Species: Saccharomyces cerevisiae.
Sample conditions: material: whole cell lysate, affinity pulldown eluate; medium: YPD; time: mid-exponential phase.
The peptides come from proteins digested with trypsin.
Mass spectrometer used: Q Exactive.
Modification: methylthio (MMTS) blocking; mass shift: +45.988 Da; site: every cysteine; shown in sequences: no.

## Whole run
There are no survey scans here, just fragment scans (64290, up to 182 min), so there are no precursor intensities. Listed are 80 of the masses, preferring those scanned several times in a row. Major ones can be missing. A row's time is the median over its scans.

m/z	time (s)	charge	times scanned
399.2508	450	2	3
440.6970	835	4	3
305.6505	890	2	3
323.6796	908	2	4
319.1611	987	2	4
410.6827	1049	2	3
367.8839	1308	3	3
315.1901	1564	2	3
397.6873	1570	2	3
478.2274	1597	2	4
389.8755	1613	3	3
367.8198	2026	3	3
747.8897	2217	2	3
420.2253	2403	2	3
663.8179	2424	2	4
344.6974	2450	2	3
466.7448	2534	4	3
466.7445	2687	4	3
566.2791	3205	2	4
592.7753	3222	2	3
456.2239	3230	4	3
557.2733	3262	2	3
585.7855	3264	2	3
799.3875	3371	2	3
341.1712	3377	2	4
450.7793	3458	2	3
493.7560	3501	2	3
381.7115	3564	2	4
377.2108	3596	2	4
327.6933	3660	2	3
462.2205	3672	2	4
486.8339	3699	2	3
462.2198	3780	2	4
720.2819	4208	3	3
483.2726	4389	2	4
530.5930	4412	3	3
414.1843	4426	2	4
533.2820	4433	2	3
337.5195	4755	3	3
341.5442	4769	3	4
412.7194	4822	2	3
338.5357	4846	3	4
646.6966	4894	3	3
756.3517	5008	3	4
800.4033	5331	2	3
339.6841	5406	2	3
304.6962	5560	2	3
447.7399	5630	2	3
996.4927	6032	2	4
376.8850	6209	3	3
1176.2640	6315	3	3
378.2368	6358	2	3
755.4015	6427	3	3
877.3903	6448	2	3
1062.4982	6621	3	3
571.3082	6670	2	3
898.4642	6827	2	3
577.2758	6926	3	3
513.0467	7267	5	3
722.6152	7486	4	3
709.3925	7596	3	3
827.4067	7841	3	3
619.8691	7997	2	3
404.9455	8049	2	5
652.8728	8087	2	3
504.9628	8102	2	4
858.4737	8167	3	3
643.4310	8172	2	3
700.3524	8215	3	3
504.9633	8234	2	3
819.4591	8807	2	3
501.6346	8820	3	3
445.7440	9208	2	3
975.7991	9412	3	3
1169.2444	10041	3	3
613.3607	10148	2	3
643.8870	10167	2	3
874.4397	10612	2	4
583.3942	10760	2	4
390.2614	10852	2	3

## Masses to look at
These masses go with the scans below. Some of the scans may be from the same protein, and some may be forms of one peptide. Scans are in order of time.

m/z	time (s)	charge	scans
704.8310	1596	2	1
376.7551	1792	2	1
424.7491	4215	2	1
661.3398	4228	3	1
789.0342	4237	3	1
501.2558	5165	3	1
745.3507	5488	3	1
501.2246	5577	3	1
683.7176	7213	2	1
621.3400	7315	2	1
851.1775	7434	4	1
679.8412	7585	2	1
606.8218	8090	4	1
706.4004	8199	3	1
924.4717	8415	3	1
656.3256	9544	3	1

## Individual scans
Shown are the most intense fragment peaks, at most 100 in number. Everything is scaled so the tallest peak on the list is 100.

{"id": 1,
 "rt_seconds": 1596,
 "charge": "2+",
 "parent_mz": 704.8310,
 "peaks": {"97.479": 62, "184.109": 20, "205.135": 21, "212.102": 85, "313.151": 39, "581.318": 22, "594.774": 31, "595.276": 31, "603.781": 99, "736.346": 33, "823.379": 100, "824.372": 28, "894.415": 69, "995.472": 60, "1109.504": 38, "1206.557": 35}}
Plausible peptides: {"TTPNTASSEASAGSK": "90%"}
Source protein: Nucleoporin NUP53 (NUP53, Q03790)
Explained peaks:
184.109: internal PN-CO
212.102: internal PN
313.151: internal TPN
594.774: y13-H2O²⁺
595.276: y13-H2O²⁺ M+1
603.781: y13²⁺
736.346: y8
823.379: y9
894.415: y10
995.472: y11
1109.504: y12
1206.557: y13

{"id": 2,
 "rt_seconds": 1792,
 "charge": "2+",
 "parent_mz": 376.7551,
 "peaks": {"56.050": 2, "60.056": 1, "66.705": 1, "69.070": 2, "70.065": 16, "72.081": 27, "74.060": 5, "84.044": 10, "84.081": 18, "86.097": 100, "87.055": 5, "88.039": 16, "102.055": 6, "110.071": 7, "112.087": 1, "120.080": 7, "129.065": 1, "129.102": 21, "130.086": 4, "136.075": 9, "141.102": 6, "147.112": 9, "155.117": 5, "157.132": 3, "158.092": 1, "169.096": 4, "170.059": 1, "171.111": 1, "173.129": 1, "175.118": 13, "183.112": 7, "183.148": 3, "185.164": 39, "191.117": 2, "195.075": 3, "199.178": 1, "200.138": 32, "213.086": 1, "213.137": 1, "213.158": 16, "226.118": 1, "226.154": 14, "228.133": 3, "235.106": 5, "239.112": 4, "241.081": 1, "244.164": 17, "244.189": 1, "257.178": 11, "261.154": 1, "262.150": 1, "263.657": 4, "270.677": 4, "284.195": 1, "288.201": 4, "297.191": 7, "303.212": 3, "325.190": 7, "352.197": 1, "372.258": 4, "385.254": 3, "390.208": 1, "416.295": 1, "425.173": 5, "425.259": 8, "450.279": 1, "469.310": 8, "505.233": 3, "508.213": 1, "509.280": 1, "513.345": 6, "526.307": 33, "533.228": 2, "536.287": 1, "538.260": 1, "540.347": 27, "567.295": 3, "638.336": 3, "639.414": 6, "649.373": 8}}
Plausible peptides: {"LVAPKPK": "99%"}
Source protein: Tryptophan--tRNA ligase, cytoplasmic (WRS1, Q12109)
Explained peaks:
70.065: imm P
72.081: imm V
84.081: imm K-NH3
86.097: imm L/I
129.102: y1-H2O
130.086: y1-NH3
141.102: internal AP-CO
147.112: y1
169.096: internal AP
171.111: internal VA
185.164: a2
213.158: b2
226.154: y2-H2O
244.164: y2
270.677: y5²⁺
284.195: b3
297.191: internal APK
372.258: y3
469.310: y4
540.347: y5
639.414: y6

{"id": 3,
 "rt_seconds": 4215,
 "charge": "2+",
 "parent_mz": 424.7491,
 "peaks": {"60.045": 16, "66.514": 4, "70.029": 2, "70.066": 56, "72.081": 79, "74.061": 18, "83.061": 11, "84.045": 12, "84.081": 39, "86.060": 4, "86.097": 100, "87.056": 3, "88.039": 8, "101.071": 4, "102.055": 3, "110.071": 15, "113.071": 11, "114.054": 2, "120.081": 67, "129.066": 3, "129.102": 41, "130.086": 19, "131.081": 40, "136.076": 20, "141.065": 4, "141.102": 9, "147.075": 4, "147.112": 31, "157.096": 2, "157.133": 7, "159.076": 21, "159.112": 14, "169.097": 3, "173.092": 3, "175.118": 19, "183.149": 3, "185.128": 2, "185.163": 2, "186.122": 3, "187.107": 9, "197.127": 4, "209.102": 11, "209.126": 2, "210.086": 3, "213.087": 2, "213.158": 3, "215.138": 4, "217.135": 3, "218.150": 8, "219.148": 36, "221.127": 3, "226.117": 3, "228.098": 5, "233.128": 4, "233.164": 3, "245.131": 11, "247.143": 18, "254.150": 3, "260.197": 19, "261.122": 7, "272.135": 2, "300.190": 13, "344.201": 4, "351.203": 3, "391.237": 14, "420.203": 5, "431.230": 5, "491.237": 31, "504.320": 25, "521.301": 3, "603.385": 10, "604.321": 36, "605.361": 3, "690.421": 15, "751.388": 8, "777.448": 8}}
Plausible peptides: {"ASSVIMLK": "99%"}
Source protein: Increased sodium tolerance protein 2 (IST2, P38250)
Explained peaks:
60.045: imm S
72.081: imm V
84.081: imm K-NH3
86.097: imm L/I
129.102: y1-H2O
130.086: y1-NH3
131.081: a2
141.065: b2-H2O
147.112: y1
159.076: b2
228.098: b3-H2O
260.197: y2
300.190: internal SVI
344.201: internal VIM
391.237: y3
431.230: internal SVIM
504.320: y4
603.385: y5
690.421: y6
777.448: y7

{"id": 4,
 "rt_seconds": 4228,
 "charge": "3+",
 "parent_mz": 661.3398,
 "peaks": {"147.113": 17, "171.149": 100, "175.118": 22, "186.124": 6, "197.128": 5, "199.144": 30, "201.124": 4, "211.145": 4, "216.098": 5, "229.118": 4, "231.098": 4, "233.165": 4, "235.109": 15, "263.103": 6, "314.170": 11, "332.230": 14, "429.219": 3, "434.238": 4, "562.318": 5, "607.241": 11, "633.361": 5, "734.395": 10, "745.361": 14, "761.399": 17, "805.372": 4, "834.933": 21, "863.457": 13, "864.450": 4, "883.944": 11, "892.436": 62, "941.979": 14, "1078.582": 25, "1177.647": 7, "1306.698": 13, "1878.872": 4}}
Plausible peptides: {"VVDFSQEVSKETATEGKK": "99%"}
Source protein: Putative proline--tRNA ligase YHR020W (YHR020W, P38708)
Explained peaks:
147.113: y1
171.149: a2
186.124: internal GK
199.144: b2
201.124: internal EV-CO
216.098: internal SQ
229.118: internal EV
231.098: internal ET
235.109: internal FS
263.103: internal DF
314.170: b3
332.230: y3
562.318: y5
633.361: y6
734.395: y7
761.399: y14²⁺
805.372: b7
834.933: y15²⁺
863.457: y8
892.436: y16²⁺
941.979: y17²⁺
1078.582: y10
1177.647: y11
1306.698: y12

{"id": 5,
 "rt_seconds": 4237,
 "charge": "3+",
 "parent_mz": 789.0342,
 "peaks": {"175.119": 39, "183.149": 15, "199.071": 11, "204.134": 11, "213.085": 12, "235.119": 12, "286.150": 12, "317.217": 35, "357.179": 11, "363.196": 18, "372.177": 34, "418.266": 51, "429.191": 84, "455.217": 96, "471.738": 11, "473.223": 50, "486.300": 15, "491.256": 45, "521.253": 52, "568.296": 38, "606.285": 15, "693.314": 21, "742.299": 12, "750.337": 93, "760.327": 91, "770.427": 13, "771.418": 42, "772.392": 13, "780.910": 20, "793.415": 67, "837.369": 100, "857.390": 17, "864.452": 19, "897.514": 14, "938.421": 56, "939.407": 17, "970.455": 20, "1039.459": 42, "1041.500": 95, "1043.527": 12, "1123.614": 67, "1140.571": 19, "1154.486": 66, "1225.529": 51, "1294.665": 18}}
Plausible peptides: {"HPEPSPDPIAVADTTSGSDQSTR": "99%"}
Source protein: Copper transport protein CTR1 (CTR1, P49573)
Explained peaks:
175.119: y1
213.085: internal PD
235.119: b2
357.179: internal AVAD
363.196: y3
429.191: b8²⁺
491.256: y4
521.253: b10²⁺
606.285: y5
693.314: y6
750.337: y7
760.327: b7
837.369: y8
857.390: b8
938.421: y9
970.455: b9
1039.459: y10
1041.500: b10
1140.571: b11
1154.486: y11
1225.529: y12

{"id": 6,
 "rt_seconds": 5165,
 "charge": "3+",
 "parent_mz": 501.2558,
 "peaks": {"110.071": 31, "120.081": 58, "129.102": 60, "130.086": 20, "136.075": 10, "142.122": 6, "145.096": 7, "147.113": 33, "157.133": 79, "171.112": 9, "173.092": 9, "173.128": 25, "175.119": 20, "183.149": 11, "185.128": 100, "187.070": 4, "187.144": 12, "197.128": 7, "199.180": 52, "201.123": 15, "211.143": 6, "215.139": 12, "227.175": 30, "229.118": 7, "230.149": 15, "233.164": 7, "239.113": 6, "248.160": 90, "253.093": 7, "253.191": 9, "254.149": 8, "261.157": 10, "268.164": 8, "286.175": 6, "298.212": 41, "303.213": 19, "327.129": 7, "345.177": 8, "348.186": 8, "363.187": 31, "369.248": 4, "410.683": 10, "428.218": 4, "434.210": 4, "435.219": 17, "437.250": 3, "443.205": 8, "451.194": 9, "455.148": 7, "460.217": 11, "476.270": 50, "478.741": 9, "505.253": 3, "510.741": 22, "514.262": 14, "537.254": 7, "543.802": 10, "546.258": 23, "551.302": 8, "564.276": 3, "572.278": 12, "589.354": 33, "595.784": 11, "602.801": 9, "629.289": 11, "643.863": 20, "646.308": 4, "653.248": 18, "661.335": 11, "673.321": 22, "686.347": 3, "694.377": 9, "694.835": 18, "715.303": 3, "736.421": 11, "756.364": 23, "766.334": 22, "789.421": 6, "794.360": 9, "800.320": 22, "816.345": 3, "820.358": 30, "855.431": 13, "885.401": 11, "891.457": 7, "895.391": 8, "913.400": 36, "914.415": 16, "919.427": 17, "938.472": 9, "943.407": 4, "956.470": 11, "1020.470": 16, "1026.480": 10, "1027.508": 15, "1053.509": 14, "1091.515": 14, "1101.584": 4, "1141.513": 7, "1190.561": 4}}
Plausible peptides: {"LPTHDSDFIIDTK": "99%"}
Source protein: Increased sodium tolerance protein 2 (IST2, P38250)
Explained peaks:
110.071: imm H
120.081: imm F
129.102: y1-H2O
130.086: y1-NH3
147.113: y1
173.092: y3-H2O²⁺
183.149: a2
211.143: b2
230.149: y2-H2O
248.160: y2
286.175: y5-H2O²⁺
345.177: y3-H2O
363.187: y3
451.194: internal PTHD
455.148: internal HDSD
476.270: y4
546.258: b5-H2O
564.276: b5
589.354: y5
595.784: y10²⁺
646.308: y11²⁺
653.248: internal PTHDSD
694.835: y12²⁺
736.421: y6
766.334: b7
885.401: a8
895.391: b8-H2O
913.400: b8
938.472: y8
1026.480: b9
1053.509: y9
1190.561: y10

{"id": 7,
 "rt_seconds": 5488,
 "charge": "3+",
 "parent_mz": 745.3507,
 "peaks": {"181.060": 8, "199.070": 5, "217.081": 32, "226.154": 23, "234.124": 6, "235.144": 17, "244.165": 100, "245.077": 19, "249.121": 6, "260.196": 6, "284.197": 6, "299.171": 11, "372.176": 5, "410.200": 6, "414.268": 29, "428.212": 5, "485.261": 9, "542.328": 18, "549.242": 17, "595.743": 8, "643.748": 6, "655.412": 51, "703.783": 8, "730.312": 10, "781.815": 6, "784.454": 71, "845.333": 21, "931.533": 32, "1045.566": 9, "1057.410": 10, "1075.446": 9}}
Plausible peptides: {"DEGKHYDTENNFEIQGLPK": "99%"}
Source protein: Copper transport protein CTR1 (CTR1, P49573)
Explained peaks:
217.081: a2
226.154: y2-H2O
244.165: y2
245.077: b2
299.171: internal IQG
414.268: y4
428.212: internal EIQG
542.328: y5
549.242: b5-H2O
643.748: b11-NH3²⁺
655.412: y6
730.312: b6
784.454: y7
845.333: b7
1045.566: y9
1057.410: b9-H2O

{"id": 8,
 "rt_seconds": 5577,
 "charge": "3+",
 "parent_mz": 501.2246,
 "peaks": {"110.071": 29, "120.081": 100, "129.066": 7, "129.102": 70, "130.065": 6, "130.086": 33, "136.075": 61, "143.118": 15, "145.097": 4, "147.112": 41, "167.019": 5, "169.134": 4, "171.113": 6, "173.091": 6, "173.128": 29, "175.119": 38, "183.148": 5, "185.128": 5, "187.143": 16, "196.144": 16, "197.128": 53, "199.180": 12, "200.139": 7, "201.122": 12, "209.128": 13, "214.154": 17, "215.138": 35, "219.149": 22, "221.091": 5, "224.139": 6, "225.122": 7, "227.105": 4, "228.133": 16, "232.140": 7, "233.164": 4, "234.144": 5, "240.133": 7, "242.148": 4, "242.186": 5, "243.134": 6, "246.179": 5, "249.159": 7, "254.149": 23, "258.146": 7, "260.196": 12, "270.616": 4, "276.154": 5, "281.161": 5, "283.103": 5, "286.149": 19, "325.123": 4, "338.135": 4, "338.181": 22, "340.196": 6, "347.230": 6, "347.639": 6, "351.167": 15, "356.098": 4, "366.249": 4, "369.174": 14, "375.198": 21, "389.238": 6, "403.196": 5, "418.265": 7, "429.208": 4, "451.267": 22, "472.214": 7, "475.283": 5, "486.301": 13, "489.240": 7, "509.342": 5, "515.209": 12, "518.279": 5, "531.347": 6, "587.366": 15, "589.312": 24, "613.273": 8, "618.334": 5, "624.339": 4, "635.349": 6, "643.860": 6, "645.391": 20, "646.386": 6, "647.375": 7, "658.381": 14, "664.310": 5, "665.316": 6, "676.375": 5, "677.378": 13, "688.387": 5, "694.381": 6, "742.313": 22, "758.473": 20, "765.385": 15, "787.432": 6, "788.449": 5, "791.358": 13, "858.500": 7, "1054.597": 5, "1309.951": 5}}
Plausible peptides: unidentified

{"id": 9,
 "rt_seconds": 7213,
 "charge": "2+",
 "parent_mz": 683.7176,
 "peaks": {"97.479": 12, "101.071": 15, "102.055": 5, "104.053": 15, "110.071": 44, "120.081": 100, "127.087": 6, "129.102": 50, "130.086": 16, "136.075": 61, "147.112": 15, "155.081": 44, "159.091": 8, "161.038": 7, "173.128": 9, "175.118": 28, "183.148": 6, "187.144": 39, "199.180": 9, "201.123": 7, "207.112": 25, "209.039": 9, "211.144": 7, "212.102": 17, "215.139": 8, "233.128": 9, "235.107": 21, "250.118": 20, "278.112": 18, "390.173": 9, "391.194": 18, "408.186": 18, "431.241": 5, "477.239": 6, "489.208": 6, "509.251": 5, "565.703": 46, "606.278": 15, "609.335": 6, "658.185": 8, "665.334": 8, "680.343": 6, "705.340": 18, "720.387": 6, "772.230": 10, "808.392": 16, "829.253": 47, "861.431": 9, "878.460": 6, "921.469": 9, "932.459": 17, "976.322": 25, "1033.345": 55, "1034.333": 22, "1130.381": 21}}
Plausible peptides: {"SCPGFGNCQCGR": "99%"}
Source protein: Copper transport protein CTR1 (CTR1, P49573)
Explained peaks:
101.071: imm Q
120.081: imm F
175.118: y1
209.039: a2
565.703: y10²⁺
658.185: y5
772.230: y6
829.253: y7
976.322: y8
1033.345: y9
1130.381: y10

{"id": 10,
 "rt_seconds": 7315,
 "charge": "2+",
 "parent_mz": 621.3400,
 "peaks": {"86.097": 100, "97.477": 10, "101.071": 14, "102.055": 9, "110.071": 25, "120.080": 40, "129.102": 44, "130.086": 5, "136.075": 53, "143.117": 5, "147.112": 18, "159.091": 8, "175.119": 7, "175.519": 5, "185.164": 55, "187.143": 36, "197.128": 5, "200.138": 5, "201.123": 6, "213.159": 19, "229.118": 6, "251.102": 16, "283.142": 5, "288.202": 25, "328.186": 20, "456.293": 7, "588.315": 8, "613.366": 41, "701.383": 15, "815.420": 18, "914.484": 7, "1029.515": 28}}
Plausible peptides: {"VIDVSDPLDLR": "99%"}
Source protein: Uncharacterized protein YDR132C (YDR132C, Q03900)
Explained peaks:
86.097: imm L/I
175.119: y1
185.164: a2
201.123: internal ID-CO
213.159: b2
229.118: internal ID
288.202: y2
328.186: b3
613.366: y5
815.420: y7
914.484: y8
1029.515: y9

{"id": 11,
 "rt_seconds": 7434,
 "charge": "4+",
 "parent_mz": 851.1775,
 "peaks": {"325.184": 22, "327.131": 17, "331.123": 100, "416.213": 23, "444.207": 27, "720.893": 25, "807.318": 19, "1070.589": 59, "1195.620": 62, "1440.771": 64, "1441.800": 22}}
Plausible peptides: {"TDNIEDPNLSSNITFDGKPTATPSPFRPLEK": "60%"}
Source protein: Nucleoporin NUP53 (NUP53, Q03790), if the peptide is right
Explained peaks:
325.184: y8³⁺
327.131: internal DPN
331.123: b3
416.213: a4
444.207: b4
720.893: y13²⁺
1070.589: y9
1195.620: y22²⁺
1440.771: y13

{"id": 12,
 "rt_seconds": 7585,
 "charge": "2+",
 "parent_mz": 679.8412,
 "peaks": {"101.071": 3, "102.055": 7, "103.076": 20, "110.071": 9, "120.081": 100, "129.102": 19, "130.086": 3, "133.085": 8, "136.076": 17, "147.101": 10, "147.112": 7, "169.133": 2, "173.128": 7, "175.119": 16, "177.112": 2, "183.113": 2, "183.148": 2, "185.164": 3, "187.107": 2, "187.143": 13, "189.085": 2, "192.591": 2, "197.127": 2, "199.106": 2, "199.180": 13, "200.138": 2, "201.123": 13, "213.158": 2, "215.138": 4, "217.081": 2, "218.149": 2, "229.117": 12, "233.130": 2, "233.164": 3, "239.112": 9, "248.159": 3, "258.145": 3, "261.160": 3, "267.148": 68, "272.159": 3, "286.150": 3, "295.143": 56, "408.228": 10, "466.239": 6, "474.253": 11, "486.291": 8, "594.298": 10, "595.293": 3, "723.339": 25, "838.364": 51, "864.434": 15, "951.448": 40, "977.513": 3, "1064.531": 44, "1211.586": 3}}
Plausible peptides: {"FFLLDEQYQR": "99%"}
Source protein: Aminodeoxychorismate lyase (ABZ2, Q03266)
Explained peaks:
101.071: imm Q
102.055: imm E
120.081: imm F
136.076: imm Y
175.119: y1
201.123: internal LD-CO
229.117: internal LD
233.164: internal FL-CO
261.160: internal FL
267.148: a2
286.150: y2-NH3
295.143: b2
408.228: b3
466.239: y3
594.298: y4
723.339: y5
838.364: y6
951.448: y7
1064.531: y8

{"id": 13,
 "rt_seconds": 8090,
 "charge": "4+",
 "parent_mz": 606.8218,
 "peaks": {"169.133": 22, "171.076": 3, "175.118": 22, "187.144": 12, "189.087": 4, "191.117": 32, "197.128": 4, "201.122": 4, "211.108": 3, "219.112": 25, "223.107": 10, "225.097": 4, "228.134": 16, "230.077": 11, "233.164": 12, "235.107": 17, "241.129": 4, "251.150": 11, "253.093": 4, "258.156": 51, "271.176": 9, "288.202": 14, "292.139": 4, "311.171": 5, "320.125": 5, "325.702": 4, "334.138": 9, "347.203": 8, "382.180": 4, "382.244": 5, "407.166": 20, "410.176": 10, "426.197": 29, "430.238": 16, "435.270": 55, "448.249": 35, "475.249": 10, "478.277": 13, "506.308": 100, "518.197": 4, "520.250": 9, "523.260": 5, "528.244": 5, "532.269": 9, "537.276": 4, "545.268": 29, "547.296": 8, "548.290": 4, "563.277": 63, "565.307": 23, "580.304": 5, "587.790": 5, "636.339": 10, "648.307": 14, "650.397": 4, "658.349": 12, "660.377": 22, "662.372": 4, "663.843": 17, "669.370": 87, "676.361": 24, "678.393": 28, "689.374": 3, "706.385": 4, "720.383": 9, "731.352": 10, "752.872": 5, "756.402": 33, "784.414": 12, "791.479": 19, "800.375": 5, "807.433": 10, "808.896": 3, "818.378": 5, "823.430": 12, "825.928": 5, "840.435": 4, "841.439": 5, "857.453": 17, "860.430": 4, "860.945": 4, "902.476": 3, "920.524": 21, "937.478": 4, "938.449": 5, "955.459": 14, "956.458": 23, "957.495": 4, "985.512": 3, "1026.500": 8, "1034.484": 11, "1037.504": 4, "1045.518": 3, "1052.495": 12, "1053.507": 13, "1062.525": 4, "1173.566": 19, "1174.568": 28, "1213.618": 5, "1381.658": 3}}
Plausible peptides: {"LNIHSIIEPGHDLQTSYAFIR": "99%"}
Source protein: Increased sodium tolerance protein 2 (IST2, P38250)
Explained peaks:
171.076: internal TS-H2O
175.118: y1
189.087: internal TS
191.117: internal AF-CO
201.122: internal SI
211.108: b2-NH3
219.112: internal AF
225.097: internal HS
228.134: b2
235.107: internal YA
251.150: internal IH
253.093: internal HD
271.176: y2-NH3
288.202: y2
292.139: internal PGH
407.166: internal PGHD
435.270: y3
478.277: b4
506.308: y4
520.250: internal PGHDL
545.268: y14³⁺
547.296: b5-H2O
565.307: b5
648.307: internal PGHDLQ
650.397: a6
660.377: b6-H2O
663.843: b12²⁺
669.370: y5
678.393: b6
720.383: b13²⁺
752.872: y13²⁺
756.402: y6
784.414: b14²⁺
791.479: b7
808.896: y14-NH3²⁺
825.928: b15-H2O²⁺
857.453: y7
920.524: b8
985.512: y8
1213.618: y10

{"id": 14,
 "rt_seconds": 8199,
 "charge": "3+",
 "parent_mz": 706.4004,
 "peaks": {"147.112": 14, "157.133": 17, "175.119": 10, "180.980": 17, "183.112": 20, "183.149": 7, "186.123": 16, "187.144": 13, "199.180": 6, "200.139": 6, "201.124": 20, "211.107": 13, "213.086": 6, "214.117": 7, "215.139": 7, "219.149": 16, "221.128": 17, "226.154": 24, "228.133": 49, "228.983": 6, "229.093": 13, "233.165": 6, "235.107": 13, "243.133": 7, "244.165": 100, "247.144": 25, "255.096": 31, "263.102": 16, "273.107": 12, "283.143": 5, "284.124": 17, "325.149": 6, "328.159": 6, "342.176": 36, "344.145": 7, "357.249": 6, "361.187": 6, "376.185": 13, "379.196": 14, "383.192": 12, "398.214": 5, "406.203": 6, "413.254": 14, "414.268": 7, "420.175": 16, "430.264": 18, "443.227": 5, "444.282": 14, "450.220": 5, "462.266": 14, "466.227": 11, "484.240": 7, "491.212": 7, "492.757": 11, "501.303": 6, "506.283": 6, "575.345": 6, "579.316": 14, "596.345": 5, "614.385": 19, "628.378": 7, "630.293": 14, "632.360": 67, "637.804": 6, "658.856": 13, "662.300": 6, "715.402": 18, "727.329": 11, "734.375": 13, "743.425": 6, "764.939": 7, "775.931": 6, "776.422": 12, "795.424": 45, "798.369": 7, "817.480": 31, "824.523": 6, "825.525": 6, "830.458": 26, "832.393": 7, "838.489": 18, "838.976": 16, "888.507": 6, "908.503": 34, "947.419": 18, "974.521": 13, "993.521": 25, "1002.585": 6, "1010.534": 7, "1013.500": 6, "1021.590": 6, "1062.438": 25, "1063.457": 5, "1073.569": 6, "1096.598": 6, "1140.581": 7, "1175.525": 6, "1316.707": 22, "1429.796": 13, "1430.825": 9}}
Plausible peptides: {"LKLDTGPIGNSLLYPTSLSK": "90%"}
Source protein: Mitochondrial MYO2 receptor-related protein 1 (MMR1, Q06324)
Explained peaks:
147.112: y1
398.214: y7²⁺
596.345: b12-H2O²⁺
632.360: y6
743.425: b14²⁺
795.424: y7
908.503: y8
1021.590: y9
1096.598: b11

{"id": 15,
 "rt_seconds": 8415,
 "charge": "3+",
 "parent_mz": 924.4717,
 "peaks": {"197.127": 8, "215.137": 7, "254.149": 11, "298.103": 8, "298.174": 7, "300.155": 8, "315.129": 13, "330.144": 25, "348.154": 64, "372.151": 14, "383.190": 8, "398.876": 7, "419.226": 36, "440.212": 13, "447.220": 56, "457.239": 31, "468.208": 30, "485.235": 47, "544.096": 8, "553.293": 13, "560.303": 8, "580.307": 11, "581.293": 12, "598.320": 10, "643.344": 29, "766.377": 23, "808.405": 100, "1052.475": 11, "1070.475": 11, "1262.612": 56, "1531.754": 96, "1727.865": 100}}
Plausible peptides: {"NAEGLLPSYVPVPATPLEDPENHGVR": "90%"}
Source protein: Mitochondrial MYO2 receptor-related protein 1 (MMR1, Q06324)
Explained peaks:
197.127: internal VP
298.103: b3-NH3
298.174: internal LPS
300.155: internal EGL
315.129: b3
330.144: internal PSY-H2O
348.154: internal PSY
372.151: b4
447.220: internal PSYV
457.239: a5
468.208: b5-NH3
485.235: b5
580.307: b6-H2O
581.293: b6-NH3
598.320: b6
643.344: internal PSYVPV
766.377: y14²⁺
808.405: y7
1052.475: y9
1262.612: y11
1531.754: y14
1727.865: y16

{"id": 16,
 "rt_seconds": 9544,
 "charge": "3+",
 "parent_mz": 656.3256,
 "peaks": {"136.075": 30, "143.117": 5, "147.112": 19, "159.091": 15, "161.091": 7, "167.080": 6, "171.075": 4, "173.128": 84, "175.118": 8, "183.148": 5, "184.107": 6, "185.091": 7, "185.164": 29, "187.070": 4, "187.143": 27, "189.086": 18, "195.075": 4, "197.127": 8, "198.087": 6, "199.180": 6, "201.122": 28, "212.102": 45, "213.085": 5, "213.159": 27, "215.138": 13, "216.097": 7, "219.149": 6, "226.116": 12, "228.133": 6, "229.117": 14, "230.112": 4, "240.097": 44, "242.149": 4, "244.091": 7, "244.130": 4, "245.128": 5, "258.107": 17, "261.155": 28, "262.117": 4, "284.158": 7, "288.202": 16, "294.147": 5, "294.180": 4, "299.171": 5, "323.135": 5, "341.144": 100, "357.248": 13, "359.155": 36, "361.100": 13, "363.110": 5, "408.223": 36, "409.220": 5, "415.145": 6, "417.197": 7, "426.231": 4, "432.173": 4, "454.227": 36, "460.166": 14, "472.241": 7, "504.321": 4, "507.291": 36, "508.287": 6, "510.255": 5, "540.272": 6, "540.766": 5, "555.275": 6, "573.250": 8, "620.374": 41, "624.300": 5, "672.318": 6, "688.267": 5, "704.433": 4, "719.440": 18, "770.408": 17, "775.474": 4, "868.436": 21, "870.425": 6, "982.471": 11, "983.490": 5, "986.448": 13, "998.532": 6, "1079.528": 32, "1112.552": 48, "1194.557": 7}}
Plausible peptides: {"(+42.01)-SQTITSLDPNCVIVFNK": "99%"}
Source protein: Increased sodium tolerance protein 2 (IST2, P38250)
Explained peaks:
147.112: y1
161.091: internal TS-CO
171.075: internal TS-H2O
173.128: internal SL-CO
184.107: internal PN-CO
185.091: internal DP-CO
185.164: internal VI-CO
187.143: internal TI-CO
189.086: internal TS
197.127: internal TI-H2O
201.122: internal SL
212.102: internal PN
213.085: internal DP
213.159: internal VI
215.138: internal TI
229.117: internal LD
230.112: a2
240.097: b2-H2O
244.130: y2-NH3
258.107: b2
261.155: y2
262.117: internal FN
341.144: b3-H2O
359.155: b3
361.100: internal PNC
408.223: y3
417.197: internal TSLD
454.227: b4-H2O
460.166: internal PNCV
472.241: b4
507.291: y4
540.272: y9²⁺
555.275: b5-H2O
573.250: internal PNCVI
620.374: y5
672.318: internal PNCVIV
719.440: y6
868.436: y7
870.425: b8-H2O
982.471: y8
1079.528: y9
1194.557: y10

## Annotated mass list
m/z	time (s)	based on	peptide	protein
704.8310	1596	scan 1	TTPNTASSEASAGSK	NUP53
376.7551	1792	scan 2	LVAPKPK	WRS1
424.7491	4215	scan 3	ASSVIMLK	IST2
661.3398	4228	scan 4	VVDFSQEVSKETATEGKK	YHR020W
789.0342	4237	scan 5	HPEPSPDPIAVADTTSGSDQSTR	CTR1
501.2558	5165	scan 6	LPTHDSDFIIDTK	IST2
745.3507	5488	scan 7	DEGKHYDTENNFEIQGLPK	CTR1
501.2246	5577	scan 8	unknown	-
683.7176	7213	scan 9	SCPGFGNCQCGR	CTR1
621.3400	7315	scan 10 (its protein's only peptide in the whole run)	VIDVSDPLDLR	YDR132C (rests on one peptide)
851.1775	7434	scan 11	TDNIEDPNLSSNITFDGKPTATPSPFRPLEK (uncertain)	NUP53, if the peptide is right
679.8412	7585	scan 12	FFLLDEQYQR	ABZ2
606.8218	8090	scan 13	LNIHSIIEPGHDLQTSYAFIR	IST2
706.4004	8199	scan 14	LKLDTGPIGNSLLYPTSLSK	MMR1
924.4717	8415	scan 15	NAEGLLPSYVPVPATPLEDPENHGVR	MMR1
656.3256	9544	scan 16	(+42.01)-SQTITSLDPNCVIVFNK	IST2

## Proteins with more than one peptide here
- Scans 3, 6, 13 and 16: 4 peptides of Increased sodium tolerance protein 2 (IST2, P38250). These scans cover residues 2-18, 34-54, 207-214 and 346-358 of its 946 residues.
- Scans 5, 7 and 9: 3 peptides of Copper transport protein CTR1 (CTR1, P49573). These scans cover residues 201-219 and 303-337 of its 406 residues.
- Scans 14 and 15: 2 peptides of Mitochondrial MYO2 receptor-related protein 1 (MMR1, Q06324). These scans cover residues 41-60 and 185-210 of its 491 residues.